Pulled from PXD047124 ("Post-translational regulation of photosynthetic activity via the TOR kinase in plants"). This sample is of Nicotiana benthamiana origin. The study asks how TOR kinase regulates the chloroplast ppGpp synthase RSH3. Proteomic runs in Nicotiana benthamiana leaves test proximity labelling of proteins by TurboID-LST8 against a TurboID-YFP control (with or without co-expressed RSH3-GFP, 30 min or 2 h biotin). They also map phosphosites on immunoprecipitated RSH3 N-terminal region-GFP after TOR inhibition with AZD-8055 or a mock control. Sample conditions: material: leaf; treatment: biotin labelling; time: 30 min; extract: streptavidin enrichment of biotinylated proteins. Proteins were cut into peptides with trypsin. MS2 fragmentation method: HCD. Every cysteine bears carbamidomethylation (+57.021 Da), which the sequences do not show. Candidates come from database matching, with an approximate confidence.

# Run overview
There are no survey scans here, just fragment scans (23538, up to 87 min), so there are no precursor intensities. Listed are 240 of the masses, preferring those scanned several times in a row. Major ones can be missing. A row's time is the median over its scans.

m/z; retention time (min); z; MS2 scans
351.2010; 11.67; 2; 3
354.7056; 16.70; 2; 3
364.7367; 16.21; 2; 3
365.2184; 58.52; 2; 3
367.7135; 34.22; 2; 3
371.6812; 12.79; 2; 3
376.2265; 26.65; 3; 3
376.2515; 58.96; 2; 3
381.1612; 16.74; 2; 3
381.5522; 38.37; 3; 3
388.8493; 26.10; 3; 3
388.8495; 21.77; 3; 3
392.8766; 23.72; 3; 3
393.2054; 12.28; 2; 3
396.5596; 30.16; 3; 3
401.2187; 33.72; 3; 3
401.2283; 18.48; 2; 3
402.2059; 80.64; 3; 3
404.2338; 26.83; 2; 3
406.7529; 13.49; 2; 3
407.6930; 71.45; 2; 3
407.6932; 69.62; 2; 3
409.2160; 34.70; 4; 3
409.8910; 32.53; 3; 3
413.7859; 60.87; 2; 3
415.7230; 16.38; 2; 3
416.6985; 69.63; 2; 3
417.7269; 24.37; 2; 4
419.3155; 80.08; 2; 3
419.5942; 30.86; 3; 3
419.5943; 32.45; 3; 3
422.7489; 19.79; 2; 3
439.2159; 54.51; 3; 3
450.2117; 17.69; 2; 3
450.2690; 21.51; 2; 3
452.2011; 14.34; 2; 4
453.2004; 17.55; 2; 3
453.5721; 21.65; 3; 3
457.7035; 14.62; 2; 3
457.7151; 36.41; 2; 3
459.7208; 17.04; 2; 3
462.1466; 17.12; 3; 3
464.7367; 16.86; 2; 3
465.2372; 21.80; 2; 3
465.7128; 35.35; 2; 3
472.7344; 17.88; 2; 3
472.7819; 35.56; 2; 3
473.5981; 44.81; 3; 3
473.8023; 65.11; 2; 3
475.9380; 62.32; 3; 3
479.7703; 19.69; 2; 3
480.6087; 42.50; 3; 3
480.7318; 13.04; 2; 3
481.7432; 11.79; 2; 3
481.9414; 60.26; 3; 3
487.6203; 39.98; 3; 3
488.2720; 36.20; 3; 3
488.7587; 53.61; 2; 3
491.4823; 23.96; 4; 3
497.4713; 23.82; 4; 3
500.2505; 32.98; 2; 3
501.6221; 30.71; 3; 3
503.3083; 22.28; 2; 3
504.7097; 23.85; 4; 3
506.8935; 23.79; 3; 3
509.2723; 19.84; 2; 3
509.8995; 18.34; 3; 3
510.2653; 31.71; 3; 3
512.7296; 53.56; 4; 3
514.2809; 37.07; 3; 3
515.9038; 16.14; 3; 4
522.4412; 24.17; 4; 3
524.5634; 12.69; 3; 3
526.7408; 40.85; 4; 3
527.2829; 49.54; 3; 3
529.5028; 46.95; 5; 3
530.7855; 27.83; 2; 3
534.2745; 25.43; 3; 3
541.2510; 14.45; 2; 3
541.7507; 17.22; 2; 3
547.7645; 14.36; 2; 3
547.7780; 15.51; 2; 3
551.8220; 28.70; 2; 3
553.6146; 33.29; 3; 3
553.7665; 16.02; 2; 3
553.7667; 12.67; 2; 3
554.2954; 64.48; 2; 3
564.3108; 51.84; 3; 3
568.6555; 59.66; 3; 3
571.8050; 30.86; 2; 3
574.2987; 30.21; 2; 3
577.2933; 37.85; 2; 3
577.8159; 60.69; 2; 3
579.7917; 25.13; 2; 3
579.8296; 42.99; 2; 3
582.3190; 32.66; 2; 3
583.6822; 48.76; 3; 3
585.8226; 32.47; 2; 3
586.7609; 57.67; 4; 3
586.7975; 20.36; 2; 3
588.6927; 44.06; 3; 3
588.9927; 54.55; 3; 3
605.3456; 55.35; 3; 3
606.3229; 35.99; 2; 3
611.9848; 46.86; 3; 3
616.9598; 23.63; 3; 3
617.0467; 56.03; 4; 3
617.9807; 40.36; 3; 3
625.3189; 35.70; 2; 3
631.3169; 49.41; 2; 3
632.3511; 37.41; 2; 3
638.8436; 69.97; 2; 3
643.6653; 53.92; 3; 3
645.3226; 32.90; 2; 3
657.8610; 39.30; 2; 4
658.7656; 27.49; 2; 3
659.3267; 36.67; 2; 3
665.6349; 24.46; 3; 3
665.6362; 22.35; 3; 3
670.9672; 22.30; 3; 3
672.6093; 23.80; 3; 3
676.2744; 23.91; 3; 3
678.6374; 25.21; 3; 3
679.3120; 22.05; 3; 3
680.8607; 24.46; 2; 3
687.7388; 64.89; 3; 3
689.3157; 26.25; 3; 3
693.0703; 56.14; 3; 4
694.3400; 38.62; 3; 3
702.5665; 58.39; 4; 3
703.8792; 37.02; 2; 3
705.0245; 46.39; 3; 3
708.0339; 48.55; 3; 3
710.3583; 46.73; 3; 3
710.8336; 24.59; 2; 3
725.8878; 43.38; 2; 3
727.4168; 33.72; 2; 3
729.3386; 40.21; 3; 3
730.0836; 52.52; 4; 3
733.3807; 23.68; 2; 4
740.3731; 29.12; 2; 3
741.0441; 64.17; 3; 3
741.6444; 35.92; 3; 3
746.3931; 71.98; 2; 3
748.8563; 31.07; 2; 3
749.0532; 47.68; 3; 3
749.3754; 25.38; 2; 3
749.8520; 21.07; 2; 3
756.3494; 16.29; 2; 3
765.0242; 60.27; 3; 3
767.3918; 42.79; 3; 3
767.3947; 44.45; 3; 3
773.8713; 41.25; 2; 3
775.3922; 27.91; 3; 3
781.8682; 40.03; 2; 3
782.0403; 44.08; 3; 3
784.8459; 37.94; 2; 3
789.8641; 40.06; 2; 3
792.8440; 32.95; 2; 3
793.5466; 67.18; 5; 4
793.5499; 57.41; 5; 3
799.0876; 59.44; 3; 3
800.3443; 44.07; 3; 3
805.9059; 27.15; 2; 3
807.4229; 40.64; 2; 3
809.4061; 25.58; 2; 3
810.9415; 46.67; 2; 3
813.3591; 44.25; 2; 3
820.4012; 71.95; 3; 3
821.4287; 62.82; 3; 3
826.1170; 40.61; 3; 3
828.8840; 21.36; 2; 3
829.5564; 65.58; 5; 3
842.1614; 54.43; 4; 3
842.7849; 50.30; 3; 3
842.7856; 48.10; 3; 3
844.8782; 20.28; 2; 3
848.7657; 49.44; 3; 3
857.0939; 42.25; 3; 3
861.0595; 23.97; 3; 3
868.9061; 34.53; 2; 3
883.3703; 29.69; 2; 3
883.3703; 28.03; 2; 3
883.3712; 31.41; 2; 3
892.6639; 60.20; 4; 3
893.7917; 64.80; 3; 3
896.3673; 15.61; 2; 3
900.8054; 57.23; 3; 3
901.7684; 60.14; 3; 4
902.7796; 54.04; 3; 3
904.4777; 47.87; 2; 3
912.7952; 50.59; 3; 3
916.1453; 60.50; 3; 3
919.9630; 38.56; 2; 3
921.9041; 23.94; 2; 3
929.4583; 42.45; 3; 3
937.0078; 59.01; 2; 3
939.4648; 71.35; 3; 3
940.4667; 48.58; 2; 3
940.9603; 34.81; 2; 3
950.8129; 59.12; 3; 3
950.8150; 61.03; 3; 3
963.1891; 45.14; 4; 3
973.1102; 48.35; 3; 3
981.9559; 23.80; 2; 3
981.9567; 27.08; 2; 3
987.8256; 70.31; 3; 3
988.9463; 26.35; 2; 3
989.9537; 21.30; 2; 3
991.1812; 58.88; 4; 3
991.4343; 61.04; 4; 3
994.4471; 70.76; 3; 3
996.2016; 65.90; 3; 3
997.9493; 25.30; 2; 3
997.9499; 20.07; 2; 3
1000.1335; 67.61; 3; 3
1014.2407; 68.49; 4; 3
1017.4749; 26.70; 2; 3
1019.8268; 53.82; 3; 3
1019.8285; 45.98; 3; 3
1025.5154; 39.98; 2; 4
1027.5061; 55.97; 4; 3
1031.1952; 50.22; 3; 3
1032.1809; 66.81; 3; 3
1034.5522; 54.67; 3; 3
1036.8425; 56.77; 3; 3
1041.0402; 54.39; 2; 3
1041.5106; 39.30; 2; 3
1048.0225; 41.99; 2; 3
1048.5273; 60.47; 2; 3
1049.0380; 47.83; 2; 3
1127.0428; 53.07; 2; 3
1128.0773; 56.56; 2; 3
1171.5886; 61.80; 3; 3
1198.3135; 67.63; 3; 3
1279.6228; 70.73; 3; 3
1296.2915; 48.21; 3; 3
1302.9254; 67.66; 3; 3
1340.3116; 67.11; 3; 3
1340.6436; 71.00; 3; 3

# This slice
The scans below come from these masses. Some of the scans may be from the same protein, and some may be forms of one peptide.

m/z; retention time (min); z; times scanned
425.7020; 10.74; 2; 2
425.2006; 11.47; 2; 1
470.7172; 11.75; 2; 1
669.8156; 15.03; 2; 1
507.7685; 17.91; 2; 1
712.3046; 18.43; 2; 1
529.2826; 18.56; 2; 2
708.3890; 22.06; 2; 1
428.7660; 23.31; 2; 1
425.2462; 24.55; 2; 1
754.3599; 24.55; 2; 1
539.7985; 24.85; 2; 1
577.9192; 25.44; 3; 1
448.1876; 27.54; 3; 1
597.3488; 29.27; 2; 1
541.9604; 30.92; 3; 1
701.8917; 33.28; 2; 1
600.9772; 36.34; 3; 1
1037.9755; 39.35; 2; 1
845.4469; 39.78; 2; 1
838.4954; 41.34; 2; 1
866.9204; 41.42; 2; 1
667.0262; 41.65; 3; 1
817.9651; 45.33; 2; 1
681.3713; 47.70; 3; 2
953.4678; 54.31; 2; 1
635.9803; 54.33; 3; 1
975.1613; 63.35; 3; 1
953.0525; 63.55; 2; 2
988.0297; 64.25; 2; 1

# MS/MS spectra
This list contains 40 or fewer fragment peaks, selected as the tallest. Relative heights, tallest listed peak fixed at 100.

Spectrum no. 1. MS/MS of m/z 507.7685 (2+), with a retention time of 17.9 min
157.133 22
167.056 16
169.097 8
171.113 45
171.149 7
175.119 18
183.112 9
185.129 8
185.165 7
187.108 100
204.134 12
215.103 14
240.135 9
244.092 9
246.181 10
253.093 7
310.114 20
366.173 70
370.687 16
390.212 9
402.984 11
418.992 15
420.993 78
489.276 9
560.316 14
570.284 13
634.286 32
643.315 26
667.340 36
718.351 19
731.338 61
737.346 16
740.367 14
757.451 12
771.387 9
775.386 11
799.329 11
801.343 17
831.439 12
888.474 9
Call: VALPPDAM[+15.9949]GK, high, 90%
From: V-type proton ATPase catalytic subunit A (LOC104219046, A0A1U7W155, Nicotiana sylvestris)
Peak annotations: y2-NH3 (187.108), y7^2 (366.173), y7 (731.338), b2 (171.113), y7-CH4SO (667.340), y6 (634.286), y6-CH4SO (570.284), y2 (204.134)

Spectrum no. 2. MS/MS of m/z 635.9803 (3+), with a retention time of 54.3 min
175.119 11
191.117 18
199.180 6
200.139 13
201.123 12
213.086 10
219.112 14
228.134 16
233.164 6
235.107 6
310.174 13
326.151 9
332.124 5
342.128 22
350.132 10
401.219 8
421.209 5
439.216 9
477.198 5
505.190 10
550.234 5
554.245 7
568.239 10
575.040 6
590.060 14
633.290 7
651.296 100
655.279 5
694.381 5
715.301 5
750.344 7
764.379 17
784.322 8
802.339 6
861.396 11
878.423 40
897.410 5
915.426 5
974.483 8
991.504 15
Call: FAFSDFSLLNLPDEYK, high, 85%; or FSFADFSLLNLPDEYK, very low, 10%
Another sequence also explains some of the peaks.
From: Starch synthase, chloroplastic/amyloplastic (LOC104222724, A0A1U7VWZ3, Nicotiana sylvestris)
Peak annotations, assuming the first: y5 (651.296), y7 (878.423), int. PDE (342.128), a2 (191.117), y6 (764.379), int. LN (228.134), y8 (991.504), b2 (219.112), int. LN-CO (200.139), y2 (310.174), int. SL (201.123), y7-NH3 (861.396), int. FSD (350.132), int. PD (213.086), int. PDEY (505.190), b5 (568.239), y5^2 (326.151), y3 (439.216), b7-H2O (784.322), y8-NH3 (974.483), y5-H2O (633.290), y4 (554.245), b7 (802.339), int. FS (235.107), b8-H2O (897.410), b5-H2O (550.234), y3-H2O (421.209), b8 (915.426), b6 (715.301), int. FSD-H2O (332.124)

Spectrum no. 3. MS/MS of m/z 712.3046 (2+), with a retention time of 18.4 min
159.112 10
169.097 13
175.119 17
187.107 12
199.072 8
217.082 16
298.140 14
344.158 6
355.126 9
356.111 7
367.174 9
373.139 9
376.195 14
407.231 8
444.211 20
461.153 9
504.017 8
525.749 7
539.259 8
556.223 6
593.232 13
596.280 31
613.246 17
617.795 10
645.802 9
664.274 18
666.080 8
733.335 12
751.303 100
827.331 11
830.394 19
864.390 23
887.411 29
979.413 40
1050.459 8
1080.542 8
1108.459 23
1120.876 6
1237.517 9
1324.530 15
Call: VSEEDISACEER, very high, 99%
From: Eukaryotic translation initiation factor 2 subunit alpha-like (LOC104216694, A0A1U7VFH0, Nicotiana sylvestris)
Peak annotations: y6 (751.303), y8 (979.413), y9 (1108.459), y7 (864.390), y5 (664.274), y1 (175.119), int. SE (217.082), y11 (1324.530), b3-H2O (298.140), b2-H2O (169.097), y4 (593.232), b2 (187.107), a2 (159.112), int. SEED (461.153), int. SE-H2O (199.072)

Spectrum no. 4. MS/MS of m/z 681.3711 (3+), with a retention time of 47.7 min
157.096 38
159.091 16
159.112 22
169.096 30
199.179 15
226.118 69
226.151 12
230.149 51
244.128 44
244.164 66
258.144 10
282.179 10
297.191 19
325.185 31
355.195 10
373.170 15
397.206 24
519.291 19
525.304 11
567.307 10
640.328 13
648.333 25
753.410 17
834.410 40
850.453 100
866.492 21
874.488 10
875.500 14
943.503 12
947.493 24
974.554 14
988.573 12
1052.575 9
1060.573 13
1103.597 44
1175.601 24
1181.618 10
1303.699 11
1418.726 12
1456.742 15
Call: GVSVPALDKDILWEFQPK, very high, 99%
From: V-type proton ATPase catalytic subunit A (LOC104219046, A0A1U7W155, Nicotiana sylvestris)
Peak annotations: y14^2 (850.453), b3-H2O (226.118), y2 (244.164), b3 (244.128), y6 (834.410), b2 (157.096), b4-H2O (325.185), int. PA (169.096), y5 (648.333), y9 (1175.601), y7 (947.493), int. PALD (397.206), y4 (519.291), imm(W) (159.091), int. PALDKD (640.328), y8 (1060.573), y16^2 (943.503), y11 (1418.726), int. PALDK (525.304), y10 (1303.699), int. PAL (282.179), y3-NH3 (355.195)

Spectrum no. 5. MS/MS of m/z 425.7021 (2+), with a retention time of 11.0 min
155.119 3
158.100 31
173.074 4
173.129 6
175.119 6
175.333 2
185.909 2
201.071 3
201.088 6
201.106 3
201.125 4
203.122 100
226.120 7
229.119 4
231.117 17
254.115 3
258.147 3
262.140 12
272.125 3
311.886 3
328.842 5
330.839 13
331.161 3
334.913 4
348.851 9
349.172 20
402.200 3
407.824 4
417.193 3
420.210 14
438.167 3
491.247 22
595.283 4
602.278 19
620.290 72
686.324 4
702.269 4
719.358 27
Call: MVEAASDK, very high, 99%
From: ribose-5-phosphate isomerase (LOC104221680, A0A1U7VT74, Nicotiana sylvestris)
Peak annotations: a2 (203.122), y6 (620.290), y7 (719.358), y5 (491.247), y3 (349.172), y6-H2O (602.278), b2 (231.117), y4 (420.210), y2 (262.140), int. EA (201.088), int. VE-CO (201.125), int. VE (229.119), y3-H2O (331.161), int. EAA (272.125), int. EAA-H2O (254.115), prec-NH3^2 (417.193), y4-H2O (402.200)

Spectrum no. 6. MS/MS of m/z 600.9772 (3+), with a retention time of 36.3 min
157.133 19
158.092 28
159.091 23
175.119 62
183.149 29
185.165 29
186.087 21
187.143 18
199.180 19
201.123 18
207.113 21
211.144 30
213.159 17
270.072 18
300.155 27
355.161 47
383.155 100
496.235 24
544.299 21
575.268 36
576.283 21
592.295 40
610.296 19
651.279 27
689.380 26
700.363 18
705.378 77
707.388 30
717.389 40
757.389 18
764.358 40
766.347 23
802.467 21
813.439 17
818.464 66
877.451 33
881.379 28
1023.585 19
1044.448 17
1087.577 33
Call: NADGVSVAPLLLM[+15.9949]NQDK, high, 90%
From: Catechol O-methyltransferase (OMT I-b, Q04065, Nicotiana tabacum)
Peak annotations: y6 (764.358), y7 (877.451), y9 (1087.577), a2 (158.092), y5 (651.279), b2 (186.087), y9^2 (544.299), y9-CH4SO (1023.585), y6-CH4SO (700.363)

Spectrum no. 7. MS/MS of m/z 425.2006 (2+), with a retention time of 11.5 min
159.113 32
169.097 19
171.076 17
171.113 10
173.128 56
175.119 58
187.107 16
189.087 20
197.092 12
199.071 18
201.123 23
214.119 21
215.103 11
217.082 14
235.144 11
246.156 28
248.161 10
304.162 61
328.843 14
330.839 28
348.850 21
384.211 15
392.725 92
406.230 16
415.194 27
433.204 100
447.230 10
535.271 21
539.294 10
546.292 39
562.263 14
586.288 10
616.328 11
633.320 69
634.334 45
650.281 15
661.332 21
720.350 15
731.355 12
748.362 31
Call: ESSLEER, very high, 99%
From: Ferritin-1, chloroplastic (FER1, Q8RX97, Nicotiana tabacum)
Peak annotations: y3 (433.204), y5 (633.320), y2 (304.162), y1 (175.119), y4 (546.292), y3-H2O (415.194), a2 (189.087), b2-H2O (199.071), y6 (720.350), b2 (217.082)

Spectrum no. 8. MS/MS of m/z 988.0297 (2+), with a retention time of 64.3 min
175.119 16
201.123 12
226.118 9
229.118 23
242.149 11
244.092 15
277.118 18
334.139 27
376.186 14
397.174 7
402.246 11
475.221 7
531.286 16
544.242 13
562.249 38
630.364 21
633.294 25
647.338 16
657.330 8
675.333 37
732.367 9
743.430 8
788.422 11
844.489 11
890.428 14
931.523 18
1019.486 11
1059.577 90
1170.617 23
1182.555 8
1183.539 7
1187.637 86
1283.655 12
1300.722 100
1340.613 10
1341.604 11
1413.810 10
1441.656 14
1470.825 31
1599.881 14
Call: DLFEGILQAGSTIVENLR, very high, 99%
From: Acetyl-CoA carboxylase 1 (LOC107784654, A0AC58SC23, Nicotiana tabacum)
Peak annotations: y12 (1300.722), y10 (1059.577), y11 (1187.637), b5 (562.249), b6 (675.333), y14 (1470.825), int. FEG (334.139), y11-NH3 (1170.617), b2 (229.118), y5 (630.364), y8 (931.523), int. FE (277.118), a6 (647.338), y1 (175.119), y4 (531.286), int. EN (244.092), y15 (1599.881), b3 (376.186), b5-H2O (544.242), a2 (201.123), y7 (844.489), y3 (402.246), b7 (788.422), int. LQ (242.149), y13 (1413.810), b6-H2O (657.330)

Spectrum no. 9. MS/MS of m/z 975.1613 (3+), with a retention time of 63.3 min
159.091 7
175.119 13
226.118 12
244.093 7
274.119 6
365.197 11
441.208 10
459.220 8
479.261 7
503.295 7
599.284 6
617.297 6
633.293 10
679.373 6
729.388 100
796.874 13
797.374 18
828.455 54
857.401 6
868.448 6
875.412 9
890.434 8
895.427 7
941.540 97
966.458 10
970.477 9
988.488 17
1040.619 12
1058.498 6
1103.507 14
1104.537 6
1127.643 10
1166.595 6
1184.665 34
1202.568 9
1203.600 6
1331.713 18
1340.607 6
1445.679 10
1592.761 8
Call: AGGSSVSTDLIDVENFFGSVIVPELQSR, very high, 99%
From: Exportin-2 (LOC107778826, A0A1S3YR11, Nicotiana tabacum)
Peak annotations: y6 (729.388), y8 (941.540), y7 (828.455), y11 (1184.665), y12 (1331.713), b11 (988.488), b12 (1103.507), y1 (175.119), y9 (1040.619), y6^2 (365.197), b15 (1445.679), b6-H2O (441.208), y10 (1127.643), b11-H2O (970.477), b10 (875.412), b16 (1592.761), b6 (459.220), int. EN (244.093), y4 (503.295), b10-H2O (857.401)

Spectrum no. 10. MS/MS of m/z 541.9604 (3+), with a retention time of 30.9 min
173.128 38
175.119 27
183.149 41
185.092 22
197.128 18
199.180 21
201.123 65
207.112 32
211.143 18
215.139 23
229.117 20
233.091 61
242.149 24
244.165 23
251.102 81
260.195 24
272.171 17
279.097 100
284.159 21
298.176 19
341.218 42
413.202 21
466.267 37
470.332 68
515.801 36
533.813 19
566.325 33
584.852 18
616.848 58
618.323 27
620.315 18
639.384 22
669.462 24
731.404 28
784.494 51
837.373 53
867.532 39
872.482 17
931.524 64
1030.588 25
Call: YDITTVM[+15.9949]DAKPLLK, very high, 99%
From: Starch synthase, chloroplastic/amyloplastic (LOC104222724, A0A1U7VWZ3, Nicotiana sylvestris)
Peak annotations: b2 (279.097), a2 (251.102), y4 (470.332), int. TV (201.123), y8 (931.524), y11^2 (616.848), y7 (784.494), int. PL-CO (183.149), y8-CH4SO (867.532), int. TV-CO (173.128), y8^2 (466.267), y9^2 (515.801), y10^2 (566.325), y9 (1030.588), y2 (260.195), y6 (669.462), int. IT (215.139), int. DI (229.117), int. PL (211.143), y11-CH4SO^2 (584.852), int. IT-H2O (197.128)

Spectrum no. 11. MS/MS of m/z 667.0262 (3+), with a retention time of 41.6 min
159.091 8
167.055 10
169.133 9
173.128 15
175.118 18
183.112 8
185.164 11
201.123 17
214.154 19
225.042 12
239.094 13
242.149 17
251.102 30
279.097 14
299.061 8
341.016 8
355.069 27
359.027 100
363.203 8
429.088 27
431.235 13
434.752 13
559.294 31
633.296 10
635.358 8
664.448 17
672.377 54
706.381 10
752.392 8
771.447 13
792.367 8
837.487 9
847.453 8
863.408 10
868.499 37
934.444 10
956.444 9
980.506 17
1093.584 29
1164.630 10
Call: VTAELLFGADNPVIQQQR, high, 90%
From: Aspartate aminotransferase (LOC104237430, A0A1U7XJU6, Nicotiana sylvestris)
Peak annotations: y5 (672.377), y7 (868.499), y4 (559.294), y1 (175.118), b2 (201.123), a2 (173.128), y3 (431.235), y6 (771.447), y7^2 (434.752), b2-H2O (183.112)

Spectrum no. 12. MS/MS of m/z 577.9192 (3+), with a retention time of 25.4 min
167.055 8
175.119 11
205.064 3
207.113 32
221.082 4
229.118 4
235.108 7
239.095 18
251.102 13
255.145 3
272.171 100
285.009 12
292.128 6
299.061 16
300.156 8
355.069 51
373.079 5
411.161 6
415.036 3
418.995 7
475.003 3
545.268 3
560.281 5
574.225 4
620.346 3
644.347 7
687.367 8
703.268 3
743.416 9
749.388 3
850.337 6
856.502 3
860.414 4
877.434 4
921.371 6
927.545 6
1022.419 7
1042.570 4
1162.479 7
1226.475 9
Call: AYGM[+15.9949]TAFEYHGTDPR, high, 90%
From: Catechol O-methyltransferase (OMT I-b, Q04065, Nicotiana tabacum)
Peak annotations: y2 (272.171), a2 (207.113), y1 (175.119), b2 (235.108), int. HGTD (411.161), b3 (292.128), y5 (545.268), int. GM[+15.9949] (205.064), y2-NH3 (255.145)

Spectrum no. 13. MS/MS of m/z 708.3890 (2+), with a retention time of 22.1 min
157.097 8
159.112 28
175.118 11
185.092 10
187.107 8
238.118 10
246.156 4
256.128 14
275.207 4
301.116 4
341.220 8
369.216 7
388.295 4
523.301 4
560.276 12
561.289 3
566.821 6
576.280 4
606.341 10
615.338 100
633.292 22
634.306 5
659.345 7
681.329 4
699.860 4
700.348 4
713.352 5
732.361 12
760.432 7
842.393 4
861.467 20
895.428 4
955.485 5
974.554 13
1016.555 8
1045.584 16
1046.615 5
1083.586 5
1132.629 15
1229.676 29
Call: SVPSALTQDELKK, very high, 99%
From: ribose-5-phosphate isomerase (LOC104221680, A0A1U7VT74, Nicotiana sylvestris)
Peak annotations: y11^2 (615.338), y11 (1229.676), a2 (159.112), y7 (861.467), y9 (1045.584), y10 (1132.629), int. PSA (256.128), y8 (974.554), int. PSA-H2O (238.118), int. PS (185.092), y11-H2O^2 (606.341), b2 (187.107), int. PS-CO (157.097), y6 (760.432), int. PSAL (369.216), y10^2 (566.821), y3 (388.295), y2 (275.207), y9^2 (523.301)

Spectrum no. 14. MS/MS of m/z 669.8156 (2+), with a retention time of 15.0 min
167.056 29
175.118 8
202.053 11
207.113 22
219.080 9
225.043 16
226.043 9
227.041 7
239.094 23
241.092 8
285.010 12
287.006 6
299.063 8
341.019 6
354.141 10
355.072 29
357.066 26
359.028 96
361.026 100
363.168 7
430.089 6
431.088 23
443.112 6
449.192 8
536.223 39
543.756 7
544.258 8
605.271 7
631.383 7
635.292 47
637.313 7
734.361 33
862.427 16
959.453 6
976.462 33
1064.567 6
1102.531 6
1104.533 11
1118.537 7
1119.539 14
Call: AYQNQVVSNCR, very high, 99%
From: Serine hydroxymethyltransferase (LOC107759094, A0A1S3WXP0, Nicotiana tabacum)
Peak annotations: y5 (635.292), y4 (536.223), y6 (734.361), y8 (976.462), a2 (207.113), y7 (862.427), y9 (1104.533), y9-NH3^2 (544.258), y1 (175.118), y3 (449.192), b3 (363.168), y9-H2O^2 (543.756), b5 (605.271)

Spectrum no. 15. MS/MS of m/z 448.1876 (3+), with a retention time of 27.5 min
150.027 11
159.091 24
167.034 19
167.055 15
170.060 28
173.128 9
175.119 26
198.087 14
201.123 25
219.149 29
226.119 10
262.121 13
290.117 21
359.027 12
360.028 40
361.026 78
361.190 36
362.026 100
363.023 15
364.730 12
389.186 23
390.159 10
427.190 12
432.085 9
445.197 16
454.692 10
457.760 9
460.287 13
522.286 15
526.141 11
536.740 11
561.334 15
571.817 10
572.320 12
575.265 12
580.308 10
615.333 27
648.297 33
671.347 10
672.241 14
Call: unidentified

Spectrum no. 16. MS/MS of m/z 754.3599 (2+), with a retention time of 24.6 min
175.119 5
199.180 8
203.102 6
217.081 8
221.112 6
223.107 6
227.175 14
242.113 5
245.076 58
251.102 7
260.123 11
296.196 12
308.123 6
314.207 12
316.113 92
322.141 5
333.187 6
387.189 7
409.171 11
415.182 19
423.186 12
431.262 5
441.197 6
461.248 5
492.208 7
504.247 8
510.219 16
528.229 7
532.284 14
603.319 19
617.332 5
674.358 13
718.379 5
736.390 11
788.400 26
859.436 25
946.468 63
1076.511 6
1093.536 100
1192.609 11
Call: DEAVFSANAAAQASR, moderate, 75%
Peak annotations: y11 (1093.536), b3 (316.113), y10 (946.468), b2 (245.076), y8 (788.400), y9 (859.436), b4 (415.182), y6 (603.319), y5 (532.284), y7 (674.358), y12 (1192.609), a2 (217.081), a4 (387.189), y11-NH3 (1076.511), y3 (333.187), y4 (461.248), y1 (175.119)

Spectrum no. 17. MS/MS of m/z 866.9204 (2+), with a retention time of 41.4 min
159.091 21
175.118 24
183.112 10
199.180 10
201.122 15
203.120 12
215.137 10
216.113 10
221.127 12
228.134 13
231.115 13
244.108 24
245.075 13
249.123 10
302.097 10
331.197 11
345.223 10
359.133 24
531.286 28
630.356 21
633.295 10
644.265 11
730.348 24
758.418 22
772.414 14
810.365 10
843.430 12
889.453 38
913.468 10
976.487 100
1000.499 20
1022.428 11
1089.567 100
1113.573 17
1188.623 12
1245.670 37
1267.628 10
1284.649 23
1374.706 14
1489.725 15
Call: GWDEGVLSMQVGEVAR, very high, 99%
From: peptidylprolyl isomerase (LOC104221724, A0A1U7W1R6, Nicotiana sylvestris)
Peak annotations: y10 (1089.567), y9 (976.487), y8 (889.453), y12 (1245.670), y5 (531.286), y1 (175.118), b3 (359.133), b2 (244.108), y7 (758.418), y6 (630.356), imm(W) (159.091), int. LS (201.122), y14 (1489.725), y13 (1374.706), int. DE (245.075), int. QV (228.134), y11 (1188.623), b6 (644.265), int. DEG (302.097), a2 (216.113), y3 (345.223), int. LS-H2O (183.112)

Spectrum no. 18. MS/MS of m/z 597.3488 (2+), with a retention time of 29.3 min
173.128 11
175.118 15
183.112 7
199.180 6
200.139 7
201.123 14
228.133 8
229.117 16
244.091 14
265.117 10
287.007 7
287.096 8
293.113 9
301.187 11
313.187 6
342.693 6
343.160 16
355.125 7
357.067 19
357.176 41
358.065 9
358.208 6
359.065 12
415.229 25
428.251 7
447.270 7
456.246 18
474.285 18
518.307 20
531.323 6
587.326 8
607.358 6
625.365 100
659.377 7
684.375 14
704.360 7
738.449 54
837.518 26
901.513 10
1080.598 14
Call: IN[+0.9840]QVLPIGGPGK, high, 90%; or INQ[+0.9840]VLPIGGPGK, very low, 5%
Localization is not certain.
From: Divinyl chlorophyllide a 8-vinyl-reductase, chloroplastic (LOC104215321, A0A1U7VEP6, Nicotiana sylvestris)
Peak annotations, assuming the first: y7 (625.365), y8 (738.449), b3 (357.176), y9 (837.518), y5 (415.229), b4 (456.246), int. N[+0.9840]QV (343.160), b2 (229.117), int. N[+0.9840]Q (244.091), a2 (201.123), y11 (1080.598), y3 (301.187), int. QV (228.133), a4 (428.251), int. QV-CO (200.139), y7^2 (313.187), y4 (358.208)

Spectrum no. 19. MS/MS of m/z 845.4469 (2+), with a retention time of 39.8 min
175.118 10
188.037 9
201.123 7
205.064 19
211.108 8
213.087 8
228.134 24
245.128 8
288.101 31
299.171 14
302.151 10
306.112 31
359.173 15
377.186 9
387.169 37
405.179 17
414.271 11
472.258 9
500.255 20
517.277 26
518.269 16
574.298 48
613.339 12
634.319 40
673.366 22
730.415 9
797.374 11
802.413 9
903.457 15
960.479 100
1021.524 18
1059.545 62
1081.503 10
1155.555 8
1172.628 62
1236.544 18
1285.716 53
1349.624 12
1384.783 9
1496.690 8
Call: GMN[+0.9840]VILVGTEVGPWSK via the M+2 peak, low, 55%; or GMNVILVGTEVGPWSK via the M+3 peak, very low, 35%
The extra dalton could be deamidation or an isotope peak.
From: Starch synthase, chloroplastic/amyloplastic (LOC104222724, A0A1U7VWZ3, Nicotiana sylvestris)
Peak annotations, assuming the first: y9 (960.479), y11 (1172.628), y10 (1059.545), y12 (1285.716), y5 (574.298), y4 (517.277), y6 (673.366), y4-NH3 (500.255), y8 (903.457), y7 (802.413), y13 (1384.783)

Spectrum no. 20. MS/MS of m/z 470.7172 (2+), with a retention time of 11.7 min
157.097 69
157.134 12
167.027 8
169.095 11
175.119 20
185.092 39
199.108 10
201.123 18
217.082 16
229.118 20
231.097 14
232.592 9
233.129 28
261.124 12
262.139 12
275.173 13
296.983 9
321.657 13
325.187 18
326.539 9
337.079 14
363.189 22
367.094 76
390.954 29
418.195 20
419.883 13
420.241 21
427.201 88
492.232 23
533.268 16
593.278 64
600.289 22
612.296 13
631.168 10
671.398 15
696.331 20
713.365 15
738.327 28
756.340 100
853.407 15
Call: SPYTETDK, very high, 99%
From: Citrate synthase (LOC104228294, A0A1U7WWI5, Nicotiana sylvestris)
Peak annotations: y6 (756.340), y7^2 (427.201), a2 (157.097), y5 (593.278), b2 (185.092), y6-H2O (738.327), int. PY-CO (233.129), y4 (492.232), y3 (363.189), y7-H2O^2 (418.195), int. TD (217.082), int. TE (231.097), int. PY (261.124), y2 (262.139)

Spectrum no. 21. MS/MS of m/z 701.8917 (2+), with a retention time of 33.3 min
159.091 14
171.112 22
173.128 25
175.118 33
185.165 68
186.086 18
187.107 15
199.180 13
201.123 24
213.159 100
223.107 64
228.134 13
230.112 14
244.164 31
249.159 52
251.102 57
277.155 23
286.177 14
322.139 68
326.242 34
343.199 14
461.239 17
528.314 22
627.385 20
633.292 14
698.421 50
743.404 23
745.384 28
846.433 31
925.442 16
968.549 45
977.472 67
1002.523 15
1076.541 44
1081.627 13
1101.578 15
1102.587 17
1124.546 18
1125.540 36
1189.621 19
Call: VLIVMTGNLENAK via the M+1 peak, very high, 99%
From: Protein DETOXIFICATION 27-like isoform X1 (LOC107795825, A0AC58SI01, Nicotiana tabacum)
Peak annotations: b2 (213.159), a2 (185.165), y9 (977.472), y10 (1076.541), b3 (326.242), y8 (846.433), y7 (745.384), y2-NH3 (201.123), y11 (1189.621), y4 (461.239)

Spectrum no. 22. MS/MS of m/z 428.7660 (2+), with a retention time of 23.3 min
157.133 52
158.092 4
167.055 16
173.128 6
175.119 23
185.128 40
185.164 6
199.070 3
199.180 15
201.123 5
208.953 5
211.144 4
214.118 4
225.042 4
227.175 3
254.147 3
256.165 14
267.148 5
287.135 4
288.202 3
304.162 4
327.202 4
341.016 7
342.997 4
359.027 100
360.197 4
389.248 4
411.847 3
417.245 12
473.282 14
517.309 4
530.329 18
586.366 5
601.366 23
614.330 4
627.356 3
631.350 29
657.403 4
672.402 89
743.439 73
Call: IAAALIER, very high, 99%
From: Aspartate aminotransferase (LOC104237430, A0A1U7XJU6, Nicotiana sylvestris)
Peak annotations: y6 (672.402), y7 (743.439), a2 (157.133), b2 (185.128), y5 (601.366), y1 (175.119), y4 (530.329), int. LI-CO (199.180), b3 (256.165), y3 (417.245), y1-NH3 (158.092), b4 (327.202), y2 (304.162), y2-NH3 (287.135), int. AAA (214.118), int. LI (227.175)

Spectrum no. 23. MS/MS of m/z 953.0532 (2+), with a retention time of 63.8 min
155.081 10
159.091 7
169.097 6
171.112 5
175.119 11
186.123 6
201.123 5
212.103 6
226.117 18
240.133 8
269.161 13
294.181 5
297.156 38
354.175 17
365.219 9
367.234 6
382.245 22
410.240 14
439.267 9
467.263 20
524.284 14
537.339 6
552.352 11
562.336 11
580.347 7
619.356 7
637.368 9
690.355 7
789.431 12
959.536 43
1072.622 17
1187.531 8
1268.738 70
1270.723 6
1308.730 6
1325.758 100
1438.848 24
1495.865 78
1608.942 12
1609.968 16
Call: ALPQGLAALLQKVEP[+15.9949]ANR, very low, 35%
From: Acetyl-CoA carboxylase 1 (LOC107784654, A0AC58SC23, Nicotiana tabacum), if the peptide is right
Peak annotations: y12 (1325.758), y14 (1495.865), y13 (1438.848), a4 (382.245), b5 (467.263), b4 (410.240), b6-H2O (562.336), y1 (175.119), a6 (552.352), a5 (439.267), b6 (580.347), y11-NH3^2 (619.356), y12-NH3 (1308.730)

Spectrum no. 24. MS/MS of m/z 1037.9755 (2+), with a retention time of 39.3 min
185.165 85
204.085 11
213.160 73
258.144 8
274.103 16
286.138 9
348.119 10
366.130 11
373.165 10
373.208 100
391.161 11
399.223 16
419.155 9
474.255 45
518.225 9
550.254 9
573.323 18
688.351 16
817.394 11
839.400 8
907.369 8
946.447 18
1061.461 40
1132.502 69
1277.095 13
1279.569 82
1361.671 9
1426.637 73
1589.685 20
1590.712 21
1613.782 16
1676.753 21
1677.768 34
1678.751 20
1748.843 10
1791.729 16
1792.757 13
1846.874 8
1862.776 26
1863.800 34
Call: IVADSYFFADEEDVTPEK, very high, 99%
From: Uncharacterized protein LOC107800299 (LOC107800299, A0A1S4AR09, Nicotiana tabacum)
Peak annotations: y3 (373.208), a2 (185.165), y11 (1279.569), b2 (213.160), y12 (1426.637), y10 (1132.502), y4 (474.255), y9 (1061.461), y5 (573.323), y6 (688.351), b4 (399.223), int. ADS (274.103), y7 (817.394), int. DSY (366.130), int. DSY-H2O (348.119), int. VAD (286.138), y2-H2O (258.144)

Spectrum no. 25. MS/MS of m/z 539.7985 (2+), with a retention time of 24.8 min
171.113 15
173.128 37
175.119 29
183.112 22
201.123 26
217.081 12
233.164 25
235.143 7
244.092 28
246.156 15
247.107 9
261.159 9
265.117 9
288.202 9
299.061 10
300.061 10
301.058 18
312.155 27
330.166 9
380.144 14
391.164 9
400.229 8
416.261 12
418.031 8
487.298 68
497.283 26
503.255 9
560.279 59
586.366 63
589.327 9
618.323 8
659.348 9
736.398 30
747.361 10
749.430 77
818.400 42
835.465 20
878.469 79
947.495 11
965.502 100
Call: ISEYVAQLR, very high, 99%
From: Ferritin-1, chloroplastic (FER1, Q8RX97, Nicotiana tabacum) (or a close relative)
Peak annotations: y8 (965.502), y7 (878.469), y6 (749.430), y4 (487.298), y5 (586.366), a2 (173.128), y1 (175.119), b3-H2O (312.155), b2 (201.123), b2-H2O (183.112), int. VA (171.113), int. SEY (380.144), y3 (416.261), int. SE (217.081), y8-H2O (947.495), y2 (288.202), b3 (330.166)

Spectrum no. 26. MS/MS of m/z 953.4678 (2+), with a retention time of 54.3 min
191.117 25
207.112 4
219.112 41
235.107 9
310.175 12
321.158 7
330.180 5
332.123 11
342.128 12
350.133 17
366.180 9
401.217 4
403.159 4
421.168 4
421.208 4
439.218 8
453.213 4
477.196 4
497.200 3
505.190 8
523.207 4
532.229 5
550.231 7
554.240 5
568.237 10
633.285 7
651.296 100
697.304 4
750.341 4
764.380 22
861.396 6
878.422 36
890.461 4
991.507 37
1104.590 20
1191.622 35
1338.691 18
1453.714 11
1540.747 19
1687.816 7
The same neutral mass as scan 2, at another charge and at about the same time. Recurring here: scan 2's b5, y2, y3, y4, y5, y6, y7 and y8.
Call: FAFSDFSLLNLPDEYK, very high, 99%
From: Starch synthase, chloroplastic/amyloplastic (LOC104222724, A0A1U7VWZ3, Nicotiana sylvestris)
Peak annotations: y5 (651.296), b2 (219.112), y8 (991.507), y7 (878.422), y10 (1191.622), a2 (191.117), y6 (764.380), y9 (1104.590), y13 (1540.747), y11 (1338.691), int. FSD (350.133), int. PDE (342.128), y2 (310.175), y12 (1453.714), int. FSD-H2O (332.123), b5 (568.237), b3 (366.180), int. FS (235.107), int. PDEY (505.190), y3 (439.218), b5-H2O (550.231), y5-H2O (633.285), y14 (1687.816), y7-NH3 (861.396), y4 (554.240), y3-H2O (421.208), int. FS-CO (207.112), int. AFSD (421.168), b4 (453.213), int. FSDF (497.200)

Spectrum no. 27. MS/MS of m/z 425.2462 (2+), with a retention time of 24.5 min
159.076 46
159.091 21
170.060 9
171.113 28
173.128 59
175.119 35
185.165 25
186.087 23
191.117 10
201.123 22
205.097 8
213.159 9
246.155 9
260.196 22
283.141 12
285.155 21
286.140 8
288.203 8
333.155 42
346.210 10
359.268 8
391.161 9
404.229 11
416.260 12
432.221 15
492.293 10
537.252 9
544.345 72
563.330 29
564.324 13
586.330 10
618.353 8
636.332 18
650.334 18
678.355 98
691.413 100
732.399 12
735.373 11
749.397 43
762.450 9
Call: SAFGQVLK, high, 85%
From: 5-epiaristolochene 1,3-dihydroxylase (CYP71D20, Q94FM7, Nicotiana tabacum)
Peak annotations: y6 (691.413), y5 (544.345), b2 (159.076), int. FGQ (333.155), y2 (260.196), int. GQV (285.155), int. FGQV (432.221), y6^2 (346.210), y7 (762.450), y3 (359.268)

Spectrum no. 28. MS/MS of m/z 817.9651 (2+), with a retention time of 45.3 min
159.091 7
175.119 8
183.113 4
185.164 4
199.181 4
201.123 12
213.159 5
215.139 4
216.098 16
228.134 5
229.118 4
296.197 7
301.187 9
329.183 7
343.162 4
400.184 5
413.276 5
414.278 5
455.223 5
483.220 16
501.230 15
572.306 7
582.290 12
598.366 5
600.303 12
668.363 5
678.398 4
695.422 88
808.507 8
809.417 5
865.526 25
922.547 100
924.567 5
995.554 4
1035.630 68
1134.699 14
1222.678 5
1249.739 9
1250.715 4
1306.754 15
Call: TGGLGDVLGGLPPALAAR, very high, 99%
From: Starch synthase, chloroplastic/amyloplastic (LOC104222724, A0A1U7VWZ3, Nicotiana sylvestris)
Peak annotations: y10 (922.547), y7 (695.422), y11 (1035.630), y9 (865.526), b6-H2O (483.220), b3 (216.098), b6 (501.230), y14 (1306.754), y12 (1134.699), b7-H2O (582.290), b7 (600.303), a4 (301.187), y13 (1249.739), y8 (808.507), y1 (175.119), a7 (572.306), b4 (329.183), int. GGL (228.134), b10-H2O (809.417), y6 (598.366), int. VL (213.159), int. GLGD (343.162), int. VL-CO (185.164), y7-NH3 (678.398)

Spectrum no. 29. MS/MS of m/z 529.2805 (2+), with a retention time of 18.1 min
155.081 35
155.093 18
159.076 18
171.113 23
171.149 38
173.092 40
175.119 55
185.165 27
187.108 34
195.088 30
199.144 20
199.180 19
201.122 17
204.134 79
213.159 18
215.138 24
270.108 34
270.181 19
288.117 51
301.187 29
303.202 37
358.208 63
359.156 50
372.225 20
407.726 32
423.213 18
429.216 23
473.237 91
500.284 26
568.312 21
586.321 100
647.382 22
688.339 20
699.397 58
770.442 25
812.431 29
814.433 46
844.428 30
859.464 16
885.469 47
Call: ATDAIIN[+0.9840]GPGK, very high, 99%
From: Isocitrate dehydrogenase [NADP] (LOC104219254, A0A1U7W1S4, Nicotiana sylvestris)
Peak annotations: y6 (586.321), y5 (473.237), y2 (204.134), y4 (358.208), y7 (699.397), b3 (288.117), b4 (359.156), y9 (885.469), b2 (173.092), b2-H2O (155.081), b3-H2O (270.108), y2-NH3 (187.108), y3 (301.187), y8 (770.442)

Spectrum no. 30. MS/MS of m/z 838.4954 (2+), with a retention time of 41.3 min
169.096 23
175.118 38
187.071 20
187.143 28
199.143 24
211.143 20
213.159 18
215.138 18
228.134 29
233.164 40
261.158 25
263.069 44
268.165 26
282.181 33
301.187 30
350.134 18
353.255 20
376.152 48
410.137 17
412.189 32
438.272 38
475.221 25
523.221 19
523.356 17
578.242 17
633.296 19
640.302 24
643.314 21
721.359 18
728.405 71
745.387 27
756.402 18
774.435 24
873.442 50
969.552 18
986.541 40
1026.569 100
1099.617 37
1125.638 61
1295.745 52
Call: LPAVGLVGQIPANTLGR, very high, 99%
From: Probable inactive receptor kinase At2g26730 (LOC104218469, A0A1U7VGR1, Nicotiana sylvestris)
Peak annotations: y10 (1026.569), y7 (728.405), y11 (1125.638), y13 (1295.745), y1 (175.118), b5 (438.272), b3 (282.181), int. AVG (228.134), int. PAV (268.165), b2 (211.143), y9 (969.552)

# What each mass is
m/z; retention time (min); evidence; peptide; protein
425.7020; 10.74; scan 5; MVEAASDK; ribose-5-phosphate isomerase (A0A1U7VT74)
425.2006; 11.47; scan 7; ESSLEER; FER1
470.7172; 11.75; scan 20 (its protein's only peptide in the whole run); SPYTETDK; Citrate synthase (A0A1U7WWI5) (rests on one peptide)
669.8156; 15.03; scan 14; AYQNQVVSNCR; Serine hydroxymethyltransferase (A0A1S3WXP0)
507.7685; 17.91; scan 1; VALPPDAM[+15.9949]GK; V-type proton ATPase catalytic subunit A (A0A1U7W155)
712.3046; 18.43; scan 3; VSEEDISACEER; Eukaryotic translation initiation factor 2 subunit alpha-like (A0A1U7VFH0)
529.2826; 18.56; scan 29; ATDAIIN[+0.9840]GPGK; Isocitrate dehydrogenase [NADP] (A0A1U7W1S4)
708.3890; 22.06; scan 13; SVPSALTQDELKK; ribose-5-phosphate isomerase (A0A1U7VT74)
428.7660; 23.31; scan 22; IAAALIER; Aspartate aminotransferase (A0A1U7XJU6)
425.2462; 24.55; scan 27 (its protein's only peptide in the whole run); SAFGQVLK; CYP71D20 (rests on one peptide)
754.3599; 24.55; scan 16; DEAVFSANAAAQASR (uncertain); -
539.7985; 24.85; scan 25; ISEYVAQLR; FER1 (or a close relative)
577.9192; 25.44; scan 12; AYGM[+15.9949]TAFEYHGTDPR; OMT I-b
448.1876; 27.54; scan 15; unknown; -
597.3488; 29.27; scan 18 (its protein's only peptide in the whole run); IN[+0.9840]QVLPIGGPGK (site uncertain); Divinyl chlorophyllide a 8-vinyl-reductase, chloroplastic (A0A1U7VEP6) (rests on one peptide)
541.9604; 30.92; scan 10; YDITTVM[+15.9949]DAKPLLK; Starch synthase, chloroplastic/amyloplastic (A0A1U7VWZ3)
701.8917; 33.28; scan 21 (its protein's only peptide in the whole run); VLIVMTGNLENAK via the M+1 peak; Protein DETOXIFICATION 27-like isoform X1 (A0AC58SI01) (rests on one peptide)
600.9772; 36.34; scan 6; NADGVSVAPLLLM[+15.9949]NQDK; OMT I-b
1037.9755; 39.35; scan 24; IVADSYFFADEEDVTPEK; Uncharacterized protein LOC107800299 (A0A1S4AR09)
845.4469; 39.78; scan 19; GMN[+0.9840]VILVGTEVGPWSK via the M+2 peak (uncertain); Starch synthase, chloroplastic/amyloplastic (A0A1U7VWZ3)
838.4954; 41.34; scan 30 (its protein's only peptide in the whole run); LPAVGLVGQIPANTLGR; Probable inactive receptor kinase At2g26730 (A0A1U7VGR1) (rests on one peptide)
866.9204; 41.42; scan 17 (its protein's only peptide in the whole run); GWDEGVLSMQVGEVAR; peptidylprolyl isomerase (A0A1U7W1R6) (rests on one peptide)
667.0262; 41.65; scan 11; VTAELLFGADNPVIQQQR; Aspartate aminotransferase (A0A1U7XJU6)
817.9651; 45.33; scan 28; TGGLGDVLGGLPPALAAR; Starch synthase, chloroplastic/amyloplastic (A0A1U7VWZ3)
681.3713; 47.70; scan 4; GVSVPALDKDILWEFQPK; V-type proton ATPase catalytic subunit A (A0A1U7W155)
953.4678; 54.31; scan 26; FAFSDFSLLNLPDEYK; Starch synthase, chloroplastic/amyloplastic (A0A1U7VWZ3)
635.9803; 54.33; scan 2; FAFSDFSLLNLPDEYK; Starch synthase, chloroplastic/amyloplastic (A0A1U7VWZ3)
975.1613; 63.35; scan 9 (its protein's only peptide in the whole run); AGGSSVSTDLIDVENFFGSVIVPELQSR; Exportin-2 (A0A1S3YR11) (rests on one peptide)
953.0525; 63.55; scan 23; ALPQGLAALLQKVEP[+15.9949]ANR (only a guess); Acetyl-CoA carboxylase 1 (A0AC58SC23), if the peptide is right
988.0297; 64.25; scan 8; DLFEGILQAGSTIVENLR; Acetyl-CoA carboxylase 1 (A0AC58SC23)

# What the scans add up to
- Scans 1 and 4: 2 peptides of V-type proton ATPase catalytic subunit A (LOC104219046, A0A1U7W155, Nicotiana sylvestris). These scans cover residues 124-141 and 168-177 of its 623 residues.
- Scans 2, 10, 19, 26 and 28: 4 peptides of Starch synthase, chloroplastic/amyloplastic (LOC104222724, A0A1U7VWZ3, Nicotiana sylvestris). These scans cover residues 87-120, 277-292 and 377-390 of its 614 residues.
- Scans 5 and 13: 2 peptides of ribose-5-phosphate isomerase (LOC104221680, A0A1U7VT74, Nicotiana sylvestris). These scans cover residues 48-60 and 161-168 of its 286 residues.
- Scans 6 and 12: 2 peptides of Catechol O-methyltransferase (OMT I-b, Q04065, Nicotiana tabacum). These scans cover residues 118-134 and 157-171 of its 364 residues.
- Scans 7 and 25: 2 peptides of Ferritin-1, chloroplastic (FER1, Q8RX97, Nicotiana tabacum). These scans cover residues 126-132 and 221-229 of its 251 residues. 1 of the peptides could also come from a close relative.
- Scans 11 and 22: 2 peptides of Aspartate aminotransferase (LOC104237430, A0A1U7XJU6, Nicotiana sylvestris). These scans cover residues 137-154 and 169-176 of its 462 residues.